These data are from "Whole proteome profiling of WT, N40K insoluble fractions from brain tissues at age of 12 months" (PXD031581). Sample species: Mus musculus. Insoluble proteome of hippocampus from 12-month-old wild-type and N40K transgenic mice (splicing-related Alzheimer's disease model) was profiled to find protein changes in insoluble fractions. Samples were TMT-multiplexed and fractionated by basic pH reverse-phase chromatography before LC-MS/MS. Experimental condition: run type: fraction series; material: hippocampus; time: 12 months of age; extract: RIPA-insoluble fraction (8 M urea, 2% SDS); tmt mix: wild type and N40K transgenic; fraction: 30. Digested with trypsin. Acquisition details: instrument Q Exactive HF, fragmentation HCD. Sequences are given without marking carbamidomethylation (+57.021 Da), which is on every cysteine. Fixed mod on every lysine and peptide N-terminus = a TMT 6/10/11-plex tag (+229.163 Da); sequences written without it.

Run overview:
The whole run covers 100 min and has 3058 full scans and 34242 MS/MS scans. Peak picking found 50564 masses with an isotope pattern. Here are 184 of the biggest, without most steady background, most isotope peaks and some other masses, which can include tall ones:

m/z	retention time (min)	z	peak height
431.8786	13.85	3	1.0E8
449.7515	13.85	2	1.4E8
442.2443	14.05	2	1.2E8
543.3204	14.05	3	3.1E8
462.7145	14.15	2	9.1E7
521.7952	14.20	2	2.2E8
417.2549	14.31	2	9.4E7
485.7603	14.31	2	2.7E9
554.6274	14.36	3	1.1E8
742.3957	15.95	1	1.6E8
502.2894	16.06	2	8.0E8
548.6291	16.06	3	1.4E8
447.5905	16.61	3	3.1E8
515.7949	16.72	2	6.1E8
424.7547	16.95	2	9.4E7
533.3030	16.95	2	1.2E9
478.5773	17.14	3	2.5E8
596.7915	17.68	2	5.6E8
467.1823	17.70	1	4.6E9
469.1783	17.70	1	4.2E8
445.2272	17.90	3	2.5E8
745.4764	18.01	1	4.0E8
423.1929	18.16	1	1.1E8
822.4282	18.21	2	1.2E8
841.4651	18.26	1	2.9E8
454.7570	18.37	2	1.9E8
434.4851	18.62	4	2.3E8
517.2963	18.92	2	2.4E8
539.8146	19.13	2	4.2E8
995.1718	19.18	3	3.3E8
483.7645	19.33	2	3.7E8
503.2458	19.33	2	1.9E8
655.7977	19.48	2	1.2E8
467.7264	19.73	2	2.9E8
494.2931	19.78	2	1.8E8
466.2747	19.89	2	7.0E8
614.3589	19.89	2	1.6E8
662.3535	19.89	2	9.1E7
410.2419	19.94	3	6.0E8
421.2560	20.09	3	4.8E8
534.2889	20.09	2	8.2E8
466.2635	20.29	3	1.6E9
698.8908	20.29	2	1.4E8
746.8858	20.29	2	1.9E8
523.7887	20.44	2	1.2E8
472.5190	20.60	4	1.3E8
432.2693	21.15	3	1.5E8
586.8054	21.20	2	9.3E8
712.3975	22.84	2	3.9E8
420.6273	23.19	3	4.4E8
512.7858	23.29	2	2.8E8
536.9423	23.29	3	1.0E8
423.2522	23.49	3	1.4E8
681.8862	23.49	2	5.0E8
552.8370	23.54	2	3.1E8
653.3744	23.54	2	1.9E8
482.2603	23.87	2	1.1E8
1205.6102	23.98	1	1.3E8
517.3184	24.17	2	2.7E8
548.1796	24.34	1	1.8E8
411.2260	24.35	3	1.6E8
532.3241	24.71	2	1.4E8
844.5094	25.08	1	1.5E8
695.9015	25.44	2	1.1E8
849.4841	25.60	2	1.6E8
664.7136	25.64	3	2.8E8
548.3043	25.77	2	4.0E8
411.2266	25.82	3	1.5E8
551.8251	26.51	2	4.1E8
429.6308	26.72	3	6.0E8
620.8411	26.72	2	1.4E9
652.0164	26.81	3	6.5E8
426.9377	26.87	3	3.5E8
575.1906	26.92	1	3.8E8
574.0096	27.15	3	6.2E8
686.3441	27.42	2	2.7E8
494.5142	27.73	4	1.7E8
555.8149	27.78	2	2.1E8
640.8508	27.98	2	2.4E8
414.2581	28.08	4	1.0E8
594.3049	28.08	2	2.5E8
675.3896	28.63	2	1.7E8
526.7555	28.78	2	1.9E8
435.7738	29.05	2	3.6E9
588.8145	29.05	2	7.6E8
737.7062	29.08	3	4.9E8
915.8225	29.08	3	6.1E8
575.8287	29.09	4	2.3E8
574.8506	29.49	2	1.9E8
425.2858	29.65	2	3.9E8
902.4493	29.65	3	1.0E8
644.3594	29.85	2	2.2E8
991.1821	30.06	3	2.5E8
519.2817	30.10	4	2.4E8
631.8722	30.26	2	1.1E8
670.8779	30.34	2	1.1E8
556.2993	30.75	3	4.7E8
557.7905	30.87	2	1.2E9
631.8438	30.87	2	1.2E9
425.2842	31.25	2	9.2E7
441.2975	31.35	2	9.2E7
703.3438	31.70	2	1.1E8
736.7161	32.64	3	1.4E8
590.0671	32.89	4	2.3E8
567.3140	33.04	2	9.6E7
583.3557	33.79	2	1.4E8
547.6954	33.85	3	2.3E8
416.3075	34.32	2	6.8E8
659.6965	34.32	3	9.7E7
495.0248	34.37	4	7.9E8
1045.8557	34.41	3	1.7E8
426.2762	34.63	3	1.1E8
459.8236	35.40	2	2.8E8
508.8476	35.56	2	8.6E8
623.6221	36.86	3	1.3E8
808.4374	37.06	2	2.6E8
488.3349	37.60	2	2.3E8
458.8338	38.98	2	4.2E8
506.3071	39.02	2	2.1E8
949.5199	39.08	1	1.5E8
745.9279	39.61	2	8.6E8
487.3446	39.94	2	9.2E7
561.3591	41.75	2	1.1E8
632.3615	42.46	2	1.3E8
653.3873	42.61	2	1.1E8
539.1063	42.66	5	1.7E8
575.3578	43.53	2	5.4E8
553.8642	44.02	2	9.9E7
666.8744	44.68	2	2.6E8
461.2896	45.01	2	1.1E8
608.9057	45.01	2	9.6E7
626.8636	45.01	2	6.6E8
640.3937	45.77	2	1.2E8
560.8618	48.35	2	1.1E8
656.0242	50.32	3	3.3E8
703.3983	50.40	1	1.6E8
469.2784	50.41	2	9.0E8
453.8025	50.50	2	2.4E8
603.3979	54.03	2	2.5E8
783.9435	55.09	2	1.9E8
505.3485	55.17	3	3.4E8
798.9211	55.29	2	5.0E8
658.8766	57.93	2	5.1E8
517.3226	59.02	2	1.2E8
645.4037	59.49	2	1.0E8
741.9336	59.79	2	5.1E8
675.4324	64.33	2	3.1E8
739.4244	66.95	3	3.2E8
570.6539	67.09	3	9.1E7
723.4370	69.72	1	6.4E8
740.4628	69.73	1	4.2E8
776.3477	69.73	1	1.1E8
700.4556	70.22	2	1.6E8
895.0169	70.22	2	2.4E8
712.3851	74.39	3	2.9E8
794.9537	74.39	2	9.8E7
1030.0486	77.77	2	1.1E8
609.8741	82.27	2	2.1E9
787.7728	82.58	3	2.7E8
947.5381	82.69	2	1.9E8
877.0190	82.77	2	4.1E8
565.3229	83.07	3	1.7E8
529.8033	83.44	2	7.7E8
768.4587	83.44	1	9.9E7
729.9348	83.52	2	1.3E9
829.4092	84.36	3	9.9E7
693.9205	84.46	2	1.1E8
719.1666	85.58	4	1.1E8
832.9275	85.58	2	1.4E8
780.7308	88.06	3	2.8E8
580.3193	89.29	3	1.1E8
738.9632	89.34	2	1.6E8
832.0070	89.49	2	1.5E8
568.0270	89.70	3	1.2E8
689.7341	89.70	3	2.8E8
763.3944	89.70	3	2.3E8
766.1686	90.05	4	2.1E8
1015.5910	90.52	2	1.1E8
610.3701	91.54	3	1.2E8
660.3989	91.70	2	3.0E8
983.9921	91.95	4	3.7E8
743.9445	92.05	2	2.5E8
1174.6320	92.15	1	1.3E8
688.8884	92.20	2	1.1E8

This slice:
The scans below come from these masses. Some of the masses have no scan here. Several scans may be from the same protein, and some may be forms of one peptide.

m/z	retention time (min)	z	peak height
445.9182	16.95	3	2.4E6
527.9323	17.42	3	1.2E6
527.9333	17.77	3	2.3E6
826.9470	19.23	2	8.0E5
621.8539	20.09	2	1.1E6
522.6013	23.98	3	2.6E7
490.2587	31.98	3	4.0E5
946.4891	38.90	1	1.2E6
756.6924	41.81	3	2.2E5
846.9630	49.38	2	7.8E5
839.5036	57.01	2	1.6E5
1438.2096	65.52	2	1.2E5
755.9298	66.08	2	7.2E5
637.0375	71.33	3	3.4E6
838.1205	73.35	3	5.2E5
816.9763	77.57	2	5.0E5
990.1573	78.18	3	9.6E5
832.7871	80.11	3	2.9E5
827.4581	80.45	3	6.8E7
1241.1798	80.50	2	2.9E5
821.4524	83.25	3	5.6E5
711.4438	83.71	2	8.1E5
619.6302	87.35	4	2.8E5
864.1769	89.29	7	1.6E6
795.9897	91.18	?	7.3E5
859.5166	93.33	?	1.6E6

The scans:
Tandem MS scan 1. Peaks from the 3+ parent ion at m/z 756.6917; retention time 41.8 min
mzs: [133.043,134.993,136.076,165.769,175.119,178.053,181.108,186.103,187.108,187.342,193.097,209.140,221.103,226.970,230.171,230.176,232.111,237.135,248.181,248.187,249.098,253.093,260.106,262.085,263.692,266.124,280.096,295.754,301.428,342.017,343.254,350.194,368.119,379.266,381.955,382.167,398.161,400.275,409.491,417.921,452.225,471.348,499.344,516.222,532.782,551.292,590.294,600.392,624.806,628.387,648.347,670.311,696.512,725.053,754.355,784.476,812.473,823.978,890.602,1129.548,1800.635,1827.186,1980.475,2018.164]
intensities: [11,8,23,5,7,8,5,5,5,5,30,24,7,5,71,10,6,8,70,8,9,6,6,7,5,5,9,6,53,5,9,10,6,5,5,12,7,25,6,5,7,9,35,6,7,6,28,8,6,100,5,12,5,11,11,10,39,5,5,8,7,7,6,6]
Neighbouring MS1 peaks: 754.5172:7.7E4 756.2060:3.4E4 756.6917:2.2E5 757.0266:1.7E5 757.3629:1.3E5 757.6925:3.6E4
Fragment matches: 133.043 (imm. C(cam)) | 230.171 (intact tag) | 262.085 (y(2)-H2O) | 280.096 (y(2)) | 343.254 (b(1)) | 368.119 (HDD internal) | 400.275 (b(2)) | 452.225 (SVQH internal) | 471.348 (a(3)) | 499.344 (b(3)) | 516.222 (y(4)) | 532.782 (b(8)++) | 590.294 (b(9)++) | 600.392 (a(4)) | 628.387 (b(4)) | 670.311 (b(10)++) | 754.355 (b(12)-H2O++) | 784.476 (a(6)) | 812.473 (b(6))
Top hit: LGVEPSHDDCVSVQHVCT, 0.99

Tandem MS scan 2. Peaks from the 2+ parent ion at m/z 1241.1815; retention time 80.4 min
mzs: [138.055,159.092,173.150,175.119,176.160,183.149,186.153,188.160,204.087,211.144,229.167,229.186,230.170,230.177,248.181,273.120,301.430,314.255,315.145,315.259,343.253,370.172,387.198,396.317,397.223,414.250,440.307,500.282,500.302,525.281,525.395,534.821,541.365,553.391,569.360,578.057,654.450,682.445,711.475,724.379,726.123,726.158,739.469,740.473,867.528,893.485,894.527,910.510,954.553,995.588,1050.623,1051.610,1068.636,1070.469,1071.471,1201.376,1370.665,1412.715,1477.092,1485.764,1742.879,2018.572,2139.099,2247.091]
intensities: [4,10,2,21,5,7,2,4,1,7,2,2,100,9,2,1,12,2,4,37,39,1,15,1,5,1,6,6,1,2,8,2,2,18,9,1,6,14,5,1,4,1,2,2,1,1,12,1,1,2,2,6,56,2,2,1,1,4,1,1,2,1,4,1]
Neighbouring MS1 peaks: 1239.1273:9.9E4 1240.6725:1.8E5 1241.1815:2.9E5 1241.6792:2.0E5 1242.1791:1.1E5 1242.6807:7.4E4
Fragment matches: 159.092 (imm. W) | 175.119 (y(1)) | 183.149 (PL-CO internal) | 211.144 (PL internal) | 230.170 (intact tag) | 273.120 (y(2)-NH3) | 315.145 (WQ internal) | 315.259 (a(1)) | 343.253 (b(1)) | 370.172 (y(3)-NH3) | 387.198 (y(3)) | 397.223 (PLW internal) | 440.307 (b(2)) | 500.282 (y(4)) | 525.281 (PLWQ internal) | 525.395 (a(3)) | 553.391 (b(3)) | 569.360 (PNK internal) | 682.445 (PNKI internal) | 711.475 (a(4)) | 724.379 (PLWQQA internal) | 739.469 (b(4)) | 740.473 (b(4) 13C) | 867.528 (b(5)) | 894.527 (PNKIPD internal) | 954.553 (y(6)-NH3) | 995.588 (b(6)) | 1050.623 (y(7)-H2O) | 1051.610 (y(7)-NH3) | 1068.636 (y(7)) | 1412.715 (b(10)) | 1485.764 (y(11))
Top hit: LPLWQQACADPNKIPDR as its M+1 isotope, 0.99

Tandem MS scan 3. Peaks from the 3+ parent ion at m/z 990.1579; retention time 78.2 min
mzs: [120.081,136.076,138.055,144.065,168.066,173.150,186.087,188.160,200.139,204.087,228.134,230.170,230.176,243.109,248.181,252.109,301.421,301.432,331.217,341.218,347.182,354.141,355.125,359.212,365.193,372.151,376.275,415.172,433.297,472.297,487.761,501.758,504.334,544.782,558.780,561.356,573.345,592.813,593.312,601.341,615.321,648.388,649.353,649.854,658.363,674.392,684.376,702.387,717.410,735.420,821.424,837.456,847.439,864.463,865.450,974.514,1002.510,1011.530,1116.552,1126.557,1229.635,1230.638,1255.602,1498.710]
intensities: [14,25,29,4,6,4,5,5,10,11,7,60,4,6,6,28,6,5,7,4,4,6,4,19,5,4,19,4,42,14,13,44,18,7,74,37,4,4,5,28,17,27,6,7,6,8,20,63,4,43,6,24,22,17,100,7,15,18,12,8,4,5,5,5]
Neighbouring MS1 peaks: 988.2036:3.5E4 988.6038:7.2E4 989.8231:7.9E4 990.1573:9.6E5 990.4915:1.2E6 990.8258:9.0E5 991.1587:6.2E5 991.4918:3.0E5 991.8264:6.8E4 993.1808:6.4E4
Fragment matches: 120.081 (imm. F) | 136.076 (imm. Y) | 186.087 (GQ internal) | 200.139 (NL-CO internal) | 228.134 (NL internal) | 230.170 (intact tag) | 243.109 (GGQ internal) | 252.109 (HN internal) | 331.217 (a(1)) | 341.218 (NLL internal) | 359.212 (b(1)) | 365.193 (HNL internal) | 372.151 (EGGQ internal) | 376.275 (y(1)) | 415.172 (YHN internal) | 433.297 (y(2)) | 472.297 (b(2)) | 501.758 (b(6)++) | 504.334 (y(3)) | 558.780 (b(7)++) | 561.356 (y(4)) | 573.345 (a(3)) | 601.341 (b(3)) | 615.321 (b(8)++) | 648.388 (y(5)) | 674.392 (a(4)) | 684.376 (b(4)-H2O) | 702.387 (b(4)) | 717.410 (y(6)-H2O) | 735.420 (y(6)) | 837.456 (a(5)) | 847.439 (b(5)-H2O) | 864.463 (y(7)) | 865.450 (b(5)) | 974.514 (a(6)) | 1002.510 (b(6)) | 1011.530 (y(8)) | 1116.552 (b(7)) | 1126.557 (y(9)) | 1229.635 (b(8)) | 1230.638 (b(8) 13C) | 1255.602 (y(10))
Top hit: EIETYHNLLEGGQEDFESSGAGK, 0.99

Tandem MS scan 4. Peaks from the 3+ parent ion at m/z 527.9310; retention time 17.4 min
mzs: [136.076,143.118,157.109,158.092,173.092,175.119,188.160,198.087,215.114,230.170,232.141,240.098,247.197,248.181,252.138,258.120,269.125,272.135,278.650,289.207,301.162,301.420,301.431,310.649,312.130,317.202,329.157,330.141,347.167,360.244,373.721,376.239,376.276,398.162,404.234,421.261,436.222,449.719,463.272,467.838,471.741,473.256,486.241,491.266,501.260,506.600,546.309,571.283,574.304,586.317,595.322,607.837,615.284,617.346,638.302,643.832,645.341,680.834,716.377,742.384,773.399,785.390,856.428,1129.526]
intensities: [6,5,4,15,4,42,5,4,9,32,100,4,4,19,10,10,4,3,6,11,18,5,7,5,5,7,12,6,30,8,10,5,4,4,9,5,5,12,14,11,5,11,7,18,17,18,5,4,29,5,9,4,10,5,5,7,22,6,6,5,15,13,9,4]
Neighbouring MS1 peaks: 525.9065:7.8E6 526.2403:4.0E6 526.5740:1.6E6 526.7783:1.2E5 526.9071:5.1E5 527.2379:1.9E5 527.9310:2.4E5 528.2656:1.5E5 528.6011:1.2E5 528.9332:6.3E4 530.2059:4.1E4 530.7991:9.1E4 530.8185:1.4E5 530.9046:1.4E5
Fragment matches: 157.109 (y(1)-H2O) | 158.092 (y(1)-NH3) | 175.119 (y(1)) | 215.114 (y(2)-NH3) | 230.170 (intact tag) | 232.141 (y(2)) | 252.138 (y(4)++) | 272.135 (RN(+0.98) internal) | 289.207 (a(1)) | 317.202 (b(1)) | 329.157 (y(3)-H2O) | 330.141 (y(3)-NH3) | 347.167 (y(3)) | 376.239 (a(2)) | 404.234 (b(2)) | 463.272 (a(3)) | 473.256 (b(3)-H2O) | 486.241 (y(4)-NH3) | 491.266 (b(3)) | 506.600 (precursor-CH4SO+++) | 574.304 (b(4)-CH4SO) | 615.284 (y(5)-NH3) | 638.302 (b(4)) | 645.341 (b(5)-CH4SO) | 716.377 (b(6)-CH4SO) | 773.399 (b(7)-CH4SO) | 785.390 (y(7)-NH3) | 856.428 (y(8)-NH3)
Top hit: SSSM(+15.99)AAGLERN(+0.98)GR, 0.99

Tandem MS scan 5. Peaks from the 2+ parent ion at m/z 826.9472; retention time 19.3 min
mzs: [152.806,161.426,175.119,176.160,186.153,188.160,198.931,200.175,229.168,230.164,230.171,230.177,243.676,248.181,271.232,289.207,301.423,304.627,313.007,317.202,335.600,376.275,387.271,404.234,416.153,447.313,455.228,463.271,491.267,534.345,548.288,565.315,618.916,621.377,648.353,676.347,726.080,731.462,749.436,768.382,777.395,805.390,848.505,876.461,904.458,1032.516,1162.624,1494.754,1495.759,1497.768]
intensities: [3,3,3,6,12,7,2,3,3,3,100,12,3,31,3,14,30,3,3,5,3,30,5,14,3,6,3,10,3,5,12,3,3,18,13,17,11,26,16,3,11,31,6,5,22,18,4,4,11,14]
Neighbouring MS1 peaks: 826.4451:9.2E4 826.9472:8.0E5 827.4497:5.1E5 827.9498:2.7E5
Fragment matches: 230.171 (intact tag) | 289.207 (a(1)) | 317.202 (b(1)) | 376.275 (y(1)) | 404.234 (b(2)) | 447.313 (y(2)) | 463.271 (a(3)) | 491.267 (b(3)) | 534.345 (y(3)) | 548.288 (b(4)) | 621.377 (y(4)) | 648.353 (a(5)) | 676.347 (b(5)) | 749.436 (y(5)) | 777.395 (a(6)) | 805.390 (b(6)) | 848.505 (y(6)) | 876.461 (a(7)) | 904.458 (b(7)) | 1032.516 (b(8)) | 1162.624 (y(9))
Top hit: SSSGQEVQSSAK, 0.99

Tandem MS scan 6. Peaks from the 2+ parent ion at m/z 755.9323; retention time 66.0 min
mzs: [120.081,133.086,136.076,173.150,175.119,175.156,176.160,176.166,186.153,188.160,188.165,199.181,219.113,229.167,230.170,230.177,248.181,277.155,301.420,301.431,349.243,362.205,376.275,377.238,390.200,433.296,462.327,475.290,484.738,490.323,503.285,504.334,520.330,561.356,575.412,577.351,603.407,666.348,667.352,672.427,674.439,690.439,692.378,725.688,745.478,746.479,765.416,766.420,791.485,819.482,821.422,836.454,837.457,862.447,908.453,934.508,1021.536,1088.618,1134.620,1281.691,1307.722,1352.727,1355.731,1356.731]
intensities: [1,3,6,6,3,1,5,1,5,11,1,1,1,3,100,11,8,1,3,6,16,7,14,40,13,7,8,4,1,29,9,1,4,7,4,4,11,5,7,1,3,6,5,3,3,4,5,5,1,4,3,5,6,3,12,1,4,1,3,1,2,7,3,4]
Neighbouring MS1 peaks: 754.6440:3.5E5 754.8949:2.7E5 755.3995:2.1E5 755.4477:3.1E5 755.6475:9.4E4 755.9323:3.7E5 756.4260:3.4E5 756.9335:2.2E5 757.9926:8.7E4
Fragment matches: 120.081 (imm. F) | 230.170 (intact tag) | 349.243 (a(1)) | 376.275 (y(1)) | 377.238 (b(1)) | 433.296 (y(2)) | 462.327 (a(2)) | 490.323 (b(2)) | 520.330 (y(3)) | 575.412 (a(3)) | 577.351 (y(4)) | 603.407 (b(3)) | 672.427 (b(4)-H2O) | 690.439 (b(4)) | 692.378 (y(5)) | 791.485 (a(5)) | 819.482 (b(5)) | 821.422 (y(6)) | 908.453 (y(7)) | 934.508 (b(6)) | 1021.536 (y(8)) | 1134.620 (y(9))
Top hit: FLLSEDGSGK, 0.99

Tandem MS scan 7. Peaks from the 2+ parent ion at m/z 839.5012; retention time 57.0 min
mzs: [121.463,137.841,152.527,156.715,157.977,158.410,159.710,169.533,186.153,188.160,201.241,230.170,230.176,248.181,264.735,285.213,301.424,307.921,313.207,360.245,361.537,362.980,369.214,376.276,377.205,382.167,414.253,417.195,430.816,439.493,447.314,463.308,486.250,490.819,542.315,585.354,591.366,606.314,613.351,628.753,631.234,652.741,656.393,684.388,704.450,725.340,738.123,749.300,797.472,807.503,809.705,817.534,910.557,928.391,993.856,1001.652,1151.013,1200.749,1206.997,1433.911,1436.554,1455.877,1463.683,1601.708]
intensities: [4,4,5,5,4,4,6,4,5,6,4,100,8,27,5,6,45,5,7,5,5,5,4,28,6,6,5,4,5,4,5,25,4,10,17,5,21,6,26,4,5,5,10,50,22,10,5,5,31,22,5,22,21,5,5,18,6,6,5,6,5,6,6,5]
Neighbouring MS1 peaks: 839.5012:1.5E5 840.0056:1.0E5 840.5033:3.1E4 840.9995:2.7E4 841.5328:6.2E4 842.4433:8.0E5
Fragment matches: 230.170 (intact tag) | 376.276 (y(1)) | 377.205 (b(1)) | 414.253 (b(2)-CH4SO) | 463.308 (y(2)) | 542.315 (b(3)-CH4SO) | 591.366 (y(3)) | 606.314 (b(3)) | 613.351 (b(4)-CH4SO) | 684.388 (b(5)-CH4SO) | 704.450 (y(4)) | 797.472 (b(6)-CH4SO) | 807.503 (precursor-CH4SO++) | 817.534 (y(5)) | 910.557 (b(7)-CH4SO) | 1001.652 (y(7)) | 1200.749 (y(9))
Top hit: M(+15.99)TQAAILIQSK, 0.99

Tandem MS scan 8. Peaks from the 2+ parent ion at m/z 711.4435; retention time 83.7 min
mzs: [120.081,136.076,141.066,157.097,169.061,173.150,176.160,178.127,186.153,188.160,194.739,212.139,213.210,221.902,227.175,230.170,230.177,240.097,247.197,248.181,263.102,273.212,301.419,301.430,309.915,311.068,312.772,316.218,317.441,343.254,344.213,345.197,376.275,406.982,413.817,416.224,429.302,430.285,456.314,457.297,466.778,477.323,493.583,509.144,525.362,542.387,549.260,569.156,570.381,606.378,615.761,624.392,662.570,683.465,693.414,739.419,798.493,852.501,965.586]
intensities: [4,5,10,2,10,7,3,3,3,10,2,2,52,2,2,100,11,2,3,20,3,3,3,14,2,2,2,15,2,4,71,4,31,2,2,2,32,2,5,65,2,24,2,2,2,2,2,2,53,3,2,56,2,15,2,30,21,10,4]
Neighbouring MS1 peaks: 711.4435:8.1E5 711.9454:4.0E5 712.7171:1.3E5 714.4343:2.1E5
Fragment matches: 120.081 (imm. F) | 227.175 (IL internal) | 230.170 (intact tag) | 263.102 (DF internal) | 316.218 (a(1)) | 344.213 (b(1)) | 376.275 (y(1)) | 429.302 (a(2)) | 457.297 (b(2)) | 477.323 (y(2)) | 542.387 (a(3)) | 570.381 (b(3)) | 606.378 (y(3)-H2O) | 624.392 (y(3)) | 683.465 (b(4)) | 739.419 (y(4)) | 798.493 (b(5)) | 852.501 (y(5)) | 965.586 (y(6))
Top hit: NILIDFTK, 0.99

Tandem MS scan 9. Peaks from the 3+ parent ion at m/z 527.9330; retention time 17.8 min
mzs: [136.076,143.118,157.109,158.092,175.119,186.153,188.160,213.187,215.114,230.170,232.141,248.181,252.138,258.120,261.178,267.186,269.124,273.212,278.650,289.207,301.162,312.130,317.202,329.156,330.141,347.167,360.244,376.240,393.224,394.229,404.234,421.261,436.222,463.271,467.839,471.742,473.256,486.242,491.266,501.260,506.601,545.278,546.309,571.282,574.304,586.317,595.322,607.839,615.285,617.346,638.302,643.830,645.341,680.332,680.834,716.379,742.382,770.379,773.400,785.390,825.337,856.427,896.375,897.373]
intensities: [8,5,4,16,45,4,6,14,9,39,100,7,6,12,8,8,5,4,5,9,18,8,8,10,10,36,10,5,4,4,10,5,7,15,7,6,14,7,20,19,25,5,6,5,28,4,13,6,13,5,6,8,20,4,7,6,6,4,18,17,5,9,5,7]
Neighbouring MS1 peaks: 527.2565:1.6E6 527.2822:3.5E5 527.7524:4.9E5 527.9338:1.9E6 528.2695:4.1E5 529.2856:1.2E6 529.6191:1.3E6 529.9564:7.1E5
Same precursor as scan 4 and at about the same time. Shared peaks include that scan's b(1), b(2), b(3), b(4), y(1), y(2), y(3) and y(4)++.
Fragment matches: 157.109 (y(1)-H2O) | 158.092 (y(1)-NH3) | 175.119 (y(1)) | 215.114 (y(2)-NH3) | 230.170 (intact tag) | 232.141 (y(2)) | 252.138 (y(4)++) | 289.207 (a(1)) | 317.202 (b(1)) | 329.156 (y(3)-H2O) | 330.141 (y(3)-NH3) | 347.167 (y(3)) | 376.240 (a(2)) | 404.234 (b(2)) | 463.271 (a(3)) | 473.256 (b(3)-H2O) | 486.242 (y(4)-NH3) | 491.266 (b(3)) | 506.601 (precursor-CH4SO+++) | 574.304 (b(4)-CH4SO) | 615.285 (y(5)-NH3) | 638.302 (b(4)) | 645.341 (b(5)-CH4SO) | 716.379 (b(6)-CH4SO) | 773.400 (b(7)-CH4SO) | 785.390 (y(7)-NH3) | 856.427 (y(8)-NH3)
Top hit: SSSM(+15.99)AAGLERN(+0.98)GR, 0.99

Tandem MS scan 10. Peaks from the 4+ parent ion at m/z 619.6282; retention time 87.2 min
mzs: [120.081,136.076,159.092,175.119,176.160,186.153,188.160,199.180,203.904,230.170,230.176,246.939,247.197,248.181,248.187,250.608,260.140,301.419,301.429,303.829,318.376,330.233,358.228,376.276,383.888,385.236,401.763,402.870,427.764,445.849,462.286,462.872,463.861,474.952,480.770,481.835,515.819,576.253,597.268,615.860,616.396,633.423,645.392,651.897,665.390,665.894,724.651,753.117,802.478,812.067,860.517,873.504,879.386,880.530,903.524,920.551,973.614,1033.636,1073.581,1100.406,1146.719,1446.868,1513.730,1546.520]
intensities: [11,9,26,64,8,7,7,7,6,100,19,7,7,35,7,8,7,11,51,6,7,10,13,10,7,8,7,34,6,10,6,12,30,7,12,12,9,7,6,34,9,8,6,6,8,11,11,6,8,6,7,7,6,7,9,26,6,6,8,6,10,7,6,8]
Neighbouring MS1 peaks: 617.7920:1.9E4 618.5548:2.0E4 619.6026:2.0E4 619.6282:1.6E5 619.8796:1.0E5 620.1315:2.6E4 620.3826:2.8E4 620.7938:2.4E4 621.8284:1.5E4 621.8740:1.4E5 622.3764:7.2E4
Fragment matches: 159.092 (imm. W) | 175.119 (y(1)) | 230.170 (intact tag) | 330.233 (a(1)) | 358.228 (b(1)) | 401.763 (b(3)++) | 515.819 (b(5)++) | 615.860 (b(7)++) | 616.396 (y(3)-NH3) | 633.423 (y(3)) | 645.392 (WTK internal) | 665.390 (b(8)++) | 665.894 (b(8)++ 13C) | 802.478 (y(4)-NH3) | 903.524 (y(5)-NH3) | 920.551 (y(5)) | 1033.636 (y(6)) | 1146.719 (y(7))
Top hit: QSKIDEAVLITWTKR, 0.99

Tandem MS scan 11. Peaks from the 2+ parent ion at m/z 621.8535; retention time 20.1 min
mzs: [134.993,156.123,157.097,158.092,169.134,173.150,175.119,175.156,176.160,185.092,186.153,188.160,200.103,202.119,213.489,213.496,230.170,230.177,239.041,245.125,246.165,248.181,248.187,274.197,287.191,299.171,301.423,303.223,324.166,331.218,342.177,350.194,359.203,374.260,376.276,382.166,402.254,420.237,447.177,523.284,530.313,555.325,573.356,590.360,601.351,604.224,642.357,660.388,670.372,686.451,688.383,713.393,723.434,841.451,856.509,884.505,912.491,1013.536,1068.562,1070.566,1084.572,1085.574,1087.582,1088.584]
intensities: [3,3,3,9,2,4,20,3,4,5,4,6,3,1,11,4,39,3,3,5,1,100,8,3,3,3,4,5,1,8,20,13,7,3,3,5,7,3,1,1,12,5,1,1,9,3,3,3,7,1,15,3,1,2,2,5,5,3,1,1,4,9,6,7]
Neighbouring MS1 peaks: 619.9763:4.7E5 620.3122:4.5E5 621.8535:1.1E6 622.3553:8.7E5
Fragment matches: 158.092 (y(1)-NH3) | 175.119 (y(1)) | 230.170 (intact tag) | 245.125 (y(2)-NH3) | 303.223 (a(1)) | 331.218 (b(1)) | 342.177 (y(3)-NH3) | 359.203 (y(3)) | 374.260 (a(2)) | 402.254 (b(2)) | 530.313 (b(3)) | 555.325 (y(5)) | 573.356 (a(4)) | 601.351 (b(4)) | 642.357 (y(6)) | 660.388 (a(5)) | 670.372 (b(5)-H2O) | 688.383 (b(5)) | 713.393 (y(7)) | 841.451 (y(8)) | 856.509 (a(7)) | 884.505 (b(7)) | 912.491 (y(9))
Top hit: TAQASPVPSR, 0.99

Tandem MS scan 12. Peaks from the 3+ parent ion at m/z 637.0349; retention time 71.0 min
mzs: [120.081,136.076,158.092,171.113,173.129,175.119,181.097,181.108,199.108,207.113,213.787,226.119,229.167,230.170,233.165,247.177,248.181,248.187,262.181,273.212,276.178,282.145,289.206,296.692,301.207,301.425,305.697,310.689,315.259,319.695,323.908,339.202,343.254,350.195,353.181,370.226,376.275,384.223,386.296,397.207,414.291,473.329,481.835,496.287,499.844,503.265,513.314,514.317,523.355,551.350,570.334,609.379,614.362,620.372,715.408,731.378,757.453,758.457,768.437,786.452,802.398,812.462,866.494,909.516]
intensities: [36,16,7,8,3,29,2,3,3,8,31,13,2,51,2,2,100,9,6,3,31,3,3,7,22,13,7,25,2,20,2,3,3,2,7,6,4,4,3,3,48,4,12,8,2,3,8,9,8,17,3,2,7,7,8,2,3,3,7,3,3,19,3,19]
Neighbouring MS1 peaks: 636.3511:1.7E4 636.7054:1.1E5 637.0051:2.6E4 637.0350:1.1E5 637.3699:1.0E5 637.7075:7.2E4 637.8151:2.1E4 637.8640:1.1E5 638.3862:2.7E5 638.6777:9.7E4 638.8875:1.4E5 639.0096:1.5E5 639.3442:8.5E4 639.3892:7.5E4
Fragment matches: no assignments
Top hit: none found
Several fragments fit a peptide of similar m/z: ALHSFITPPTTPQLR/3 at m/z 636.70, with 175.119 (y(1)) | 414.291 (b(2)) | 513.314 (y(4)) | 551.350 (b(3)) | 614.362 (y(5)) | 715.408 (y(6)) | 812.462 (y(7)) | 909.516 (y(8))

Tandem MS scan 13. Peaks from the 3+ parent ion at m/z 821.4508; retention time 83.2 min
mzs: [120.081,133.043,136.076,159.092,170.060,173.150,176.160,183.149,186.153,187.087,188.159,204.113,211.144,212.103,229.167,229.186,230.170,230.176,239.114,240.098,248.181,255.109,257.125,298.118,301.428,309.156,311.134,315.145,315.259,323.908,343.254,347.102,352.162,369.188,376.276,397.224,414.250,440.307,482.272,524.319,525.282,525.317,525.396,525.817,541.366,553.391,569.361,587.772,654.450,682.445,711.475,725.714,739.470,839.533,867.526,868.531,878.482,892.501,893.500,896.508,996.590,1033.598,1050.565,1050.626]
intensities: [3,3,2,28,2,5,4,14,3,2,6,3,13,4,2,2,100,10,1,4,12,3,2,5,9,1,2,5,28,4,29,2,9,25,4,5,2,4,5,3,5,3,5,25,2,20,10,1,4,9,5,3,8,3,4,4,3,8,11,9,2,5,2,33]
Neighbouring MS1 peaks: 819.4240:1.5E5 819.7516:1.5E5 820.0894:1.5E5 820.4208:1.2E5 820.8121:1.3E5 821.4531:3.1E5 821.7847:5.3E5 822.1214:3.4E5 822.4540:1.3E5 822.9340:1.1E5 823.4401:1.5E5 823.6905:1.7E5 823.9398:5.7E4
Fragment matches: 133.043 (imm. C(cam)) | 159.092 (imm. W) | 183.149 (PL-CO internal) | 211.144 (PL internal) | 212.103 (PN internal) | 230.170 (intact tag) | 255.109 (y(2)-NH3) | 257.125 (QQ internal) | 315.145 (WQ internal) | 315.259 (a(1)) | 343.254 (b(1)) | 347.102 (CAD internal) | 352.162 (y(3)-NH3) | 369.188 (y(3)) | 397.224 (PLW internal) | 440.307 (b(2)) | 482.272 (y(4)) | 525.282 (PLWQ internal) | 525.396 (a(3)) | 525.817 (y(7)++) | 553.391 (b(3)) | 569.361 (PNK internal) | 682.445 (PNKI internal) | 711.475 (a(4)) | 739.470 (b(4)) | 839.533 (y(5)) | 867.526 (b(5)) | 868.531 (b(5) 13C) | 1033.598 (y(7)-NH3) | 1050.626 (y(7))
Top hit: LPLWQQACADPNKIPD(-18.01)R, 0.85; anything else, 0.15

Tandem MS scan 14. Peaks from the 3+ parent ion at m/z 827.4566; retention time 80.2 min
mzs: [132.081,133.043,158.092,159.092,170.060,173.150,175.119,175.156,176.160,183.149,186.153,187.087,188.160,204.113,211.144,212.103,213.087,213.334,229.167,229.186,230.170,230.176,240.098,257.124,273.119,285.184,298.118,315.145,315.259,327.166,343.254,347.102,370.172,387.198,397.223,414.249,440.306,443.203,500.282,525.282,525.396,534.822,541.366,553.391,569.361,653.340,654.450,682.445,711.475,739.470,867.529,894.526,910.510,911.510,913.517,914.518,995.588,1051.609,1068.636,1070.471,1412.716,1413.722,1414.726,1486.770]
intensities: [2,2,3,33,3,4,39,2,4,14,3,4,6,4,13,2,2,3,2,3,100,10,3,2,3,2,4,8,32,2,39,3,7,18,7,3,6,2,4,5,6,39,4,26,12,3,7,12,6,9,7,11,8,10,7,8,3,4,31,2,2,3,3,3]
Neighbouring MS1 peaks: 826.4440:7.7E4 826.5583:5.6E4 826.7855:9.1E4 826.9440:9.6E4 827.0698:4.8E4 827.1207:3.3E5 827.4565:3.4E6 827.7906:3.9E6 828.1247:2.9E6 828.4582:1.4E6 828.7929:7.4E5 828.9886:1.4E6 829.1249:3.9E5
Compared with scan 13, the neutral mass is about 18.02 Da heavier. The peaks in common include scan 13's b(1), b(2), b(3), b(4) and b(5). Moved by the same mass, divided by the ion's charge: scan 13's y(3) to 387.198, y(4) to 500.282, y(7) to 1068.636, y(7)++ to 534.822.
Fragment matches: 133.043 (imm. C(cam)) | 158.092 (y(1)-NH3) | 159.092 (imm. W) | 175.119 (y(1)) | 183.149 (PL-CO internal) | 211.144 (PL internal) | 212.103 (PN internal) | 213.087 (DP internal) | 230.170 (intact tag) | 257.124 (QQ internal) | 273.119 (y(2)-NH3) | 315.145 (WQ internal) | 315.259 (a(1)) | 343.254 (b(1)) | 347.102 (CAD internal) | 370.172 (y(3)-NH3) | 387.198 (y(3)) | 397.223 (PLW internal) | 440.306 (b(2)) | 443.203 (WQQ internal) | 500.282 (y(4)) | 525.282 (PLWQ internal) | 525.396 (a(3)) | 534.822 (y(7)++) | 553.391 (b(3)) | 569.361 (PNK internal) | 653.340 (PLWQQ internal) | 682.445 (PNKI internal) | 711.475 (a(4)) | 739.470 (b(4)) | 867.529 (b(5)) | 894.526 (PNKIPD internal) | 995.588 (b(6)) | 1051.609 (y(7)-NH3) | 1068.636 (y(7)) | 1412.716 (b(10)) | 1413.722 (b(10) 13C) | 1414.726 (y(10))
Top hit: LPLWQQACADPNKIPDR, 0.99

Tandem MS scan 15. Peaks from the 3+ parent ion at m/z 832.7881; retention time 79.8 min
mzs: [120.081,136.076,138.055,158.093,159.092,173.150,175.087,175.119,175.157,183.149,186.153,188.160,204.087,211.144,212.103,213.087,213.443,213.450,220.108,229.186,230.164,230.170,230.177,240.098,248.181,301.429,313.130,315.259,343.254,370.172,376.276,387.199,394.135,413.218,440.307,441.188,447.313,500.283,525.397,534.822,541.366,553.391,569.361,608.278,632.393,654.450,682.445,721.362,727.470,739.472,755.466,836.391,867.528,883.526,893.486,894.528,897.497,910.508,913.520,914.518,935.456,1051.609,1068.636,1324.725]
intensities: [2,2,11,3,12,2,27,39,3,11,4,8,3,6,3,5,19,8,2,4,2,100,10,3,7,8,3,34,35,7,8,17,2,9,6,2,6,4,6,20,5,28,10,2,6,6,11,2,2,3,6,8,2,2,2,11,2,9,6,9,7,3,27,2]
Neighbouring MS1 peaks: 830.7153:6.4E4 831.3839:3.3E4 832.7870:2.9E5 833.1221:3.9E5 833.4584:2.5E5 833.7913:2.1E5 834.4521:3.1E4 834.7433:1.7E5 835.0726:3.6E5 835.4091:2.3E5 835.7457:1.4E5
Compared with scan 14, the neutral mass is about 15.99 Da heavier. Shared peaks include that scan's b(1), b(2), b(3), y(1), y(3), y(4), y(7) and y(7)++. Shifted by that mass: that scan's b(4) to 755.466, b(5) to 883.526.
Fragment matches: 158.093 (y(1)-NH3) | 159.092 (imm. W) | 175.119 (y(1)) | 230.170 (intact tag) | 315.259 (a(1)) | 343.254 (b(1)) | 370.172 (y(3)-NH3) | 387.199 (y(3)) | 413.218 (PLW(+15.99) internal) | 440.307 (b(2)) | 500.283 (y(4)) | 525.397 (a(3)) | 534.822 (y(7)++) | 553.391 (b(3)) | 569.361 (PNK internal) | 682.445 (PNKI internal) | 727.470 (a(4)) | 755.466 (b(4)) | 883.526 (b(5)) | 894.528 (PNKIPD internal) | 1051.609 (y(7)-NH3) | 1068.636 (y(7))
Top hit: LPLW(+15.99)QQACADPNKIPDR, 0.70; anything else, 0.30

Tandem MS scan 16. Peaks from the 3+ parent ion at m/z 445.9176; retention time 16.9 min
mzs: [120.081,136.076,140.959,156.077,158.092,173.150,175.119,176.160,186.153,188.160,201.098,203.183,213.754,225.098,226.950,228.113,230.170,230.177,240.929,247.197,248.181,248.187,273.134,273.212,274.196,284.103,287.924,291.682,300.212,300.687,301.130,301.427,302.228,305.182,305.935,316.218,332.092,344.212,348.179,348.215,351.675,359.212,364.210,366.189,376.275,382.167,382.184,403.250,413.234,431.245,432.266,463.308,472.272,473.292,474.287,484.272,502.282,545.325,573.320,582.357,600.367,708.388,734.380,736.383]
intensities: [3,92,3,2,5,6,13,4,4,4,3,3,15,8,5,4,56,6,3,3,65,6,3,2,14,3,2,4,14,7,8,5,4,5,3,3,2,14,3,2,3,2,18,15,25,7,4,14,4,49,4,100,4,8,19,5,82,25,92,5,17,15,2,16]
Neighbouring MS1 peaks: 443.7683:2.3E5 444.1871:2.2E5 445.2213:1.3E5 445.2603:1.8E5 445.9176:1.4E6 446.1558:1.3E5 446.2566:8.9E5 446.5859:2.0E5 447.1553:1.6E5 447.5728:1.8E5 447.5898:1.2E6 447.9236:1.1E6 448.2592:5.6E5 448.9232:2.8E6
Fragment matches: 136.076 (imm. Y) | 225.098 (HS internal) | 230.170 (intact tag) | 273.134 (YH-CO internal) | 291.682 (y(3)-H2O++) | 300.687 (y(3)++) | 301.130 (YH internal) | 316.218 (a(1)) | 344.212 (b(1)) | 376.275 (y(1)) | 403.250 (a(2)) | 413.234 (b(2)-H2O) | 431.245 (b(2)) | 463.308 (y(2)) | 474.287 (a(3)) | 484.272 (b(3)-H2O) | 502.282 (b(3)) | 545.325 (a(4)) | 573.320 (b(4)) | 582.357 (y(3)-H2O) | 600.367 (y(3)) | 708.388 (a(5)) | 736.383 (b(5))
Top hit: NSAAYHSK, 0.99

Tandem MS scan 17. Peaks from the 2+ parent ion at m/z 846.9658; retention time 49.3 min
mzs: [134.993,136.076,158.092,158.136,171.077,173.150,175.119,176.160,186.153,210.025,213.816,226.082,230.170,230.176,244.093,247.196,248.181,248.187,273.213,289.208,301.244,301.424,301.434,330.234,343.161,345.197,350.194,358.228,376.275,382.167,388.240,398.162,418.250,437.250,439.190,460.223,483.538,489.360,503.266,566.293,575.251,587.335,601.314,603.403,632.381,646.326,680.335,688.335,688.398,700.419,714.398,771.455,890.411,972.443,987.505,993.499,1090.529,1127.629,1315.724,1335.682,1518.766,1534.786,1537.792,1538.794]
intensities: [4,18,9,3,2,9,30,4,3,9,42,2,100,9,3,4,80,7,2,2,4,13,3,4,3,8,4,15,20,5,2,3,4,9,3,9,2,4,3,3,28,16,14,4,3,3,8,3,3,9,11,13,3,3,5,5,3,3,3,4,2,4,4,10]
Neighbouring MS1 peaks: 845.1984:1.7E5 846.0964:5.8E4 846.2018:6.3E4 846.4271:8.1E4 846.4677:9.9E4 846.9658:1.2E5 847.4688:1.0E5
Fragment matches: 136.076 (imm. Y) | 158.092 (y(1)-NH3) | 175.119 (y(1)) | 230.170 (intact tag) | 330.234 (a(1)) | 343.161 (NEV internal) | 358.228 (b(1)) | 437.250 (y(3)) | 566.293 (y(4)) | 587.335 (b(3)) | 680.335 (y(5)) | 700.419 (b(4)) | 771.455 (b(5)) | 993.499 (y(8)) | 1127.629 (b(8)) | 1335.682 (y(11))
Top hit: QTQIALENEVYR, 0.90

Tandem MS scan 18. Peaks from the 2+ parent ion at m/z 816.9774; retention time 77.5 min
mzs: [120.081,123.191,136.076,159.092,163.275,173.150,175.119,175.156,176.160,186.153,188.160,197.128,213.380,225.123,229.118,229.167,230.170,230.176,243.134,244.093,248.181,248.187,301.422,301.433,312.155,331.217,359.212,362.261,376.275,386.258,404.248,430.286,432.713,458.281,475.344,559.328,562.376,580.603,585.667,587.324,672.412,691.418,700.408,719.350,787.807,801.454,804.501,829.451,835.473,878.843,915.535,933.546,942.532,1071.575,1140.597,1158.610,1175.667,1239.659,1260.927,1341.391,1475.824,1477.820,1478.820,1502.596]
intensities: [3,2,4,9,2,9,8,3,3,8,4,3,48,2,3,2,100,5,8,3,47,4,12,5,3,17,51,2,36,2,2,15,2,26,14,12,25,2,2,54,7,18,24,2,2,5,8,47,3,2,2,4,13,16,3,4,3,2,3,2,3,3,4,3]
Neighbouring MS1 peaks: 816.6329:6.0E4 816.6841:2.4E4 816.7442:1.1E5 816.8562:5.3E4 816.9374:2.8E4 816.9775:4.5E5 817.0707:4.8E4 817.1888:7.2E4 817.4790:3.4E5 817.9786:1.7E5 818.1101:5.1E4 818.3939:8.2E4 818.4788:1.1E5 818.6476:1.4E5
Fragment matches: 225.123 (EL-H2O internal) | 229.118 (VE internal) | 230.170 (intact tag) | 243.134 (EL internal) | 331.217 (a(1)) | 359.212 (b(1)) | 376.275 (y(1)) | 430.286 (a(2)) | 458.281 (b(2)) | 475.344 (y(2)) | 559.328 (a(3)) | 562.376 (y(3)) | 587.324 (b(3)) | 672.412 (a(4)) | 691.418 (y(4)) | 700.408 (b(4)) | 801.454 (a(5)) | 804.501 (y(5)) | 829.451 (b(5)) | 915.535 (y(6)-H2O) | 933.546 (y(6)) | 942.532 (b(6)) | 1071.575 (b(7)) | 1140.597 (b(8)-H2O) | 1158.610 (b(8)) | 1175.667 (y(8)) | 1239.659 (b(9)-H2O)
Top hit: EVELELESVK, 0.99

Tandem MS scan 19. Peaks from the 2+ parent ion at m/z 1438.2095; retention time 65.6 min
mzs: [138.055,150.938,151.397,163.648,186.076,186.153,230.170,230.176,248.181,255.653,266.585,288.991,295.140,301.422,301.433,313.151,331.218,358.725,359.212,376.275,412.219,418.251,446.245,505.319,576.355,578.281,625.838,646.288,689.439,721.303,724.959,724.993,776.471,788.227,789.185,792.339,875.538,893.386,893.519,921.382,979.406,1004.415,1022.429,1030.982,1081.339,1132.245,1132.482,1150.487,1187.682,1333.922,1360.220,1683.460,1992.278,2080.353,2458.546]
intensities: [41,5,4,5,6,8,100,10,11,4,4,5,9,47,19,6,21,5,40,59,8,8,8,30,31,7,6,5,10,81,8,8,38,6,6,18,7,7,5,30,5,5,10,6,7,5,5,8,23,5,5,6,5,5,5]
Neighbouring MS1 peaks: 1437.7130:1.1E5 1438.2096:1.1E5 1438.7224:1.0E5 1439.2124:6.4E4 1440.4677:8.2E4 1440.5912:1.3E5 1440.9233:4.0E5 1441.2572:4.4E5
Fragment matches: 230.170 (intact tag) | 295.140 (PSQ-H2O internal) | 313.151 (PSQ internal) | 331.218 (a(1)) | 359.212 (b(1)) | 376.275 (y(1)) | 412.219 (PSQV internal) | 418.251 (a(2)) | 446.245 (b(2)) | 505.319 (y(2)) | 576.355 (y(3)) | 578.281 (a(3)) | 689.439 (y(4)) | 721.303 (b(4)) | 776.471 (y(5)) | 792.339 (b(5)) | 875.538 (y(6)) | 893.386 (a(6)) | 921.382 (b(6)) | 1004.415 (b(7)-H2O) | 1022.429 (b(7)) | 1132.482 (b(8)-H2O) | 1150.487 (b(8)) | 1187.682 (y(9))
Top hit: ESCDAETQTSTTFPSQVSLAEK as its M+1 isotope, 0.99

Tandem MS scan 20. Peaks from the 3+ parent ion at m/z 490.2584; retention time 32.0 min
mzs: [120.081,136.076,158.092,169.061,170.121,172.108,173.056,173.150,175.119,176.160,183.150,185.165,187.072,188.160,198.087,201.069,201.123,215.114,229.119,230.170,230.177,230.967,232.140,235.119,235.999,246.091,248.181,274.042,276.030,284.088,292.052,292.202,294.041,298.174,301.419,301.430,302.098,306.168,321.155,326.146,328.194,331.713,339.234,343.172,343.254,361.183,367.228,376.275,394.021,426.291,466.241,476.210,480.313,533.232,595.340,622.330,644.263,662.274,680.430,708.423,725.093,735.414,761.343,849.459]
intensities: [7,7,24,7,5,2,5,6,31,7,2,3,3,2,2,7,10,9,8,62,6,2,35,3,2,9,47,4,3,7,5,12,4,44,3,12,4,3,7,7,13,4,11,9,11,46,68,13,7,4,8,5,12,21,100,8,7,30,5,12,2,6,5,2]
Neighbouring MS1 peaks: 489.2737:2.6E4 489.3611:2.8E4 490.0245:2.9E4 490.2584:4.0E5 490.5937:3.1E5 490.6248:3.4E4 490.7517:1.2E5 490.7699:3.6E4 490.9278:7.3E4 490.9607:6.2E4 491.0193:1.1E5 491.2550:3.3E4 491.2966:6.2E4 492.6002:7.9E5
Fragment matches: 158.092 (y(1)-NH3) | 169.061 (EG-H2O internal) | 173.056 (GD internal) | 175.119 (y(1)) | 187.072 (EG internal) | 201.123 (ID-CO internal) | 215.114 (y(2)-NH3) | 229.119 (ID internal) | 230.170 (intact tag) | 232.140 (y(2)) | 284.088 (EGD-H2O internal) | 298.174 (b(3)++) | 302.098 (EGD internal) | 339.234 (a(1)) | 343.172 (y(3)-H2O) | 361.183 (y(3)) | 367.228 (b(1)) | 476.210 (y(4)) | 480.313 (b(2)) | 533.232 (y(5)) | 595.340 (b(3)) | 644.263 (y(6)-H2O) | 662.274 (y(6)) | 680.430 (a(4)) | 708.423 (b(4)) | 761.343 (y(7))
Top hit: HIDLVEGDEGR, 0.99

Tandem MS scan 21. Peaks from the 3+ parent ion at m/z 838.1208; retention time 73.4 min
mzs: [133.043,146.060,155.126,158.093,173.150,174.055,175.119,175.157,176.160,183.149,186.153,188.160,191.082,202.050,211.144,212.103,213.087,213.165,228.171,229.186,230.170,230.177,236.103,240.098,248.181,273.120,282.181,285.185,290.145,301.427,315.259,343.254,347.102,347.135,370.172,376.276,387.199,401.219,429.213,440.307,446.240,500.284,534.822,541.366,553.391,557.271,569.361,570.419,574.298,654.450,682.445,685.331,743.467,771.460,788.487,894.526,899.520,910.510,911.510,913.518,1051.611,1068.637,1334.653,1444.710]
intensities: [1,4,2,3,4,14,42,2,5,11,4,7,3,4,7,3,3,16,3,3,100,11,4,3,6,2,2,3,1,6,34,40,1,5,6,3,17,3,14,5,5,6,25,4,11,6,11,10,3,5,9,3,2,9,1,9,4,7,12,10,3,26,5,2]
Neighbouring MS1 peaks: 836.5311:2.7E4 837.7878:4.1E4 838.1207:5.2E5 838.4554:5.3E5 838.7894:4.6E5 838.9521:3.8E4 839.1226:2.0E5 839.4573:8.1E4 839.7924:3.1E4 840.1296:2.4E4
Relative to scan 14, the neutral mass is about 31.99 Da heavier. The peaks in common include scan 14's b(1), b(2), b(3), y(1), y(3), y(4), y(7) and y(7)++. Moved by the same mass: that scan's b(4) to 771.460, b(5) to 899.520, b(10) to 1444.710.
Fragment matches: 133.043 (imm. C(cam)) | 158.093 (y(1)-NH3) | 175.119 (y(1)) | 230.170 (intact tag) | 273.120 (y(2)-NH3) | 290.145 (y(2)) | 315.259 (a(1)) | 343.254 (b(1)) | 347.102 (CAD internal) | 370.172 (y(3)-NH3) | 387.199 (y(3)) | 429.213 (PLW(+31.99) internal) | 440.307 (b(2)) | 500.284 (y(4)) | 534.822 (y(7)++) | 553.391 (b(3)) | 557.271 (PLW(+31.99)Q internal) | 569.361 (PNK internal) | 682.445 (PNKI internal) | 685.331 (PLW(+31.99)QQ internal) | 743.467 (a(4)) | 771.460 (b(4)) | 894.526 (PNKIPD internal) | 899.520 (b(5)) | 1051.611 (y(7)-NH3) | 1068.637 (y(7)) | 1444.710 (b(10))
Top hit: LPLW(+31.99)QQACADPNKIPDR, 0.90

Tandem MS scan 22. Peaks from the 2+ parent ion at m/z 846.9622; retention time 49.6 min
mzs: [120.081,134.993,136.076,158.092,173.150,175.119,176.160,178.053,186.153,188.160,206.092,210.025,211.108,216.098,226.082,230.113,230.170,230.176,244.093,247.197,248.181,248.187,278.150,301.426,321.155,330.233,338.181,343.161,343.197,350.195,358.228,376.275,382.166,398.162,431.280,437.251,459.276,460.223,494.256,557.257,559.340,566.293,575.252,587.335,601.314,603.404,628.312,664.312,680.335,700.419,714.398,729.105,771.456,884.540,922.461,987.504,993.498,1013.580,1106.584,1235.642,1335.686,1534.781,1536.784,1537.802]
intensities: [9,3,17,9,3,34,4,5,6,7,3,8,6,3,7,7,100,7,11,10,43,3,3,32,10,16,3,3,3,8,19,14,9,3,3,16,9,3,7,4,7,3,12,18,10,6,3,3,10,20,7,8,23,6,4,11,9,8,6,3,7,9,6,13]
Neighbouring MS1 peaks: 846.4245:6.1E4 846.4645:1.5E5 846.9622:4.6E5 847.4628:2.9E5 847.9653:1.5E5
Same precursor as scan 17 and at about the same time. Recurring here: scan 17's b(4), b(5), y(1), y(3), y(4), y(5), y(8) and y(11).
Fragment matches: 136.076 (imm. Y) | 158.092 (y(1)-NH3) | 175.119 (y(1)) | 230.170 (intact tag) | 321.155 (y(2)-NH3) | 330.233 (a(1)) | 338.181 (y(2)) | 343.161 (NEV internal) | 343.197 (TQI internal) | 358.228 (b(1)) | 431.280 (a(2)) | 437.251 (y(3)) | 459.276 (b(2)) | 559.340 (a(3)) | 566.293 (y(4)) | 587.335 (b(3)) | 680.335 (y(5)) | 700.419 (b(4)) | 771.456 (b(5)) | 884.540 (b(6)) | 922.461 (y(7)) | 993.498 (y(8)) | 1013.580 (b(7)) | 1106.584 (y(9)) | 1335.686 (y(11))
Top hit: QTQIALENEVYR, 0.99

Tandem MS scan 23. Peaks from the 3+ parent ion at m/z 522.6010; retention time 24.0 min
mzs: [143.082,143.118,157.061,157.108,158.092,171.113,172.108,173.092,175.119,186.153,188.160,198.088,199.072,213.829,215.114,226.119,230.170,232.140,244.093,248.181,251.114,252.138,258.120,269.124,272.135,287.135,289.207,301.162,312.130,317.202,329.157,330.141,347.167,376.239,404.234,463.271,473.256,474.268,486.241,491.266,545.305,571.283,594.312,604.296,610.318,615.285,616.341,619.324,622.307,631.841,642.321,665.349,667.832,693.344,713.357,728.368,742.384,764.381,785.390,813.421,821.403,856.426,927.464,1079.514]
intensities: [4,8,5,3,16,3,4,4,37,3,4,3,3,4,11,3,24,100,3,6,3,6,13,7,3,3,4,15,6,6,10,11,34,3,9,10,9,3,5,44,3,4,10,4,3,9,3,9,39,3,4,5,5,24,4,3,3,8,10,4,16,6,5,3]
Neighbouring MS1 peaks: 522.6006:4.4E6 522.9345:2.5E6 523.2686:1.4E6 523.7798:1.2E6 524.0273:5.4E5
Against scan 4, the neutral mass is about 15.99 Da lighter. Recurring here: that scan's b(1), b(2), b(3), y(1), y(2), y(3) and y(4)++. Shifted by that mass: scan 4's b(4) to 622.307.
Fragment matches: 143.082 (AA internal) | 143.118 (GL-CO internal) | 157.108 (y(1)-H2O) | 158.092 (y(1)-NH3) | 171.113 (GL internal) | 175.119 (y(1)) | 215.114 (y(2)-NH3) | 230.170 (intact tag) | 232.140 (y(2)) | 252.138 (y(4)++) | 272.135 (RN(+0.98) internal) | 289.207 (a(1)) | 317.202 (b(1)) | 329.157 (y(3)-H2O) | 330.141 (y(3)-NH3) | 347.167 (y(3)) | 376.239 (a(2)) | 404.234 (b(2)) | 463.271 (a(3)) | 473.256 (b(3)-H2O) | 486.241 (y(4)-NH3) | 491.266 (b(3)) | 594.312 (a(4)) | 604.296 (b(4)-H2O) | 610.318 (b(10)++) | 615.285 (y(5)-NH3) | 622.307 (b(4)) | 665.349 (a(5)) | 667.832 (b(11)++) | 693.344 (b(5)) | 728.368 (y(6)-NH3) | 764.381 (b(6)) | 785.390 (y(7)-NH3) | 821.403 (b(7)) | 856.426 (y(8)-NH3) | 927.464 (y(9)-NH3)
Top hit: SSSMAAGLERN(+0.98)GR, 0.99

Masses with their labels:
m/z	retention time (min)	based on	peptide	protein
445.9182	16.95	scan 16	NSAAYHSK	Baiap2
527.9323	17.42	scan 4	SSSM(+15.99)AAGLERN(+0.98)GR	Baiap2
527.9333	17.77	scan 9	SSSM(+15.99)AAGLERN(+0.98)GR	Baiap2
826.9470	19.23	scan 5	SSSGQEVQSSAK	KRT9 of Homo sapiens (or a close relative), a contaminant
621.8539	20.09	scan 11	TAQASPVPSR	Ofd1
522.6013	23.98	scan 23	SSSMAAGLERN(+0.98)GR	Baiap2
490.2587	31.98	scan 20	HIDLVEGDEGR	Hk1
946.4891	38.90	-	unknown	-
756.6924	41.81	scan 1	LGVEPSHDDCVSVQHVCT	Hk1
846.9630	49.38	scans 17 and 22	QTQIALENEVYR	Ofd1
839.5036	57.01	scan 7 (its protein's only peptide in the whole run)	M(+15.99)TQAAILIQSK	Camta2 (or a close relative) (rests on one peptide)
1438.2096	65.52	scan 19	ESCDAETQTSTTFPSQVSLAEK as its M+1 isotope	Ofd1
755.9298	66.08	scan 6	FLLSEDGSGK	Hk1
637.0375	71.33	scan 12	unknown	-
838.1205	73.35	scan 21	LPLW(+31.99)QQACADPNKIPDR	Baiap2
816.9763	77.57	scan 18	EVELELESVK	Ofd1
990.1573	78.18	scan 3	EIETYHNLLEGGQEDFESSGAGK	KRT9 of Homo sapiens (or a close relative), a contaminant
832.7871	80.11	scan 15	LPLW(+15.99)QQACADPNKIPDR (uncertain)	Baiap2, if the peptide is right
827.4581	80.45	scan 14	LPLWQQACADPNKIPDR	Baiap2
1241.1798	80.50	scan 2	LPLWQQACADPNKIPDR as its M+1 isotope	Baiap2
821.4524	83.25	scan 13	LPLWQQACADPNKIPD(-18.01)R	Baiap2
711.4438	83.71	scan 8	NILIDFTK	Hk1 (or a close relative)
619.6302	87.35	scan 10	QSKIDEAVLITWTKR	Hk1
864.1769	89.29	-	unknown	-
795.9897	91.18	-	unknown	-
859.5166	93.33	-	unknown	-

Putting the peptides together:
- Scans 1, 6, 8, 10 and 20: 5 peptides of Hexokinase-1 (Hk1, P17710). These scans cover residues 216-230, 300-310, 415-432, 812-819 and 946-955 of its 974 residues. 1 of the peptides could also come from a close relative.
- Scans 2, 4, 9, 13, 14, 16, 21 and 23: 3 peptides of BAR/IMD domain-containing adapter protein 2 (Baiap2, Q8BKX1). These scans cover residues 207-214, 223-239 and 365-377 of its 535 residues. Scan 15 may belong here too.
- Scans 3 and 5: 2 peptides of Keratin, type I cytoskeletal 9 (KRT9, P35527, Homo sapiens), a common contaminant. These scans cover residues 357-368 and 450-472 of its 623 residues.
- Scans 11, 17, 18, 19 and 22: 4 peptides of Centriole and centriolar satellite protein OFD1 (Ofd1, Q80Z25). These scans cover residues 154-175, 405-414, 548-559 and 787-796 of its 1017 residues.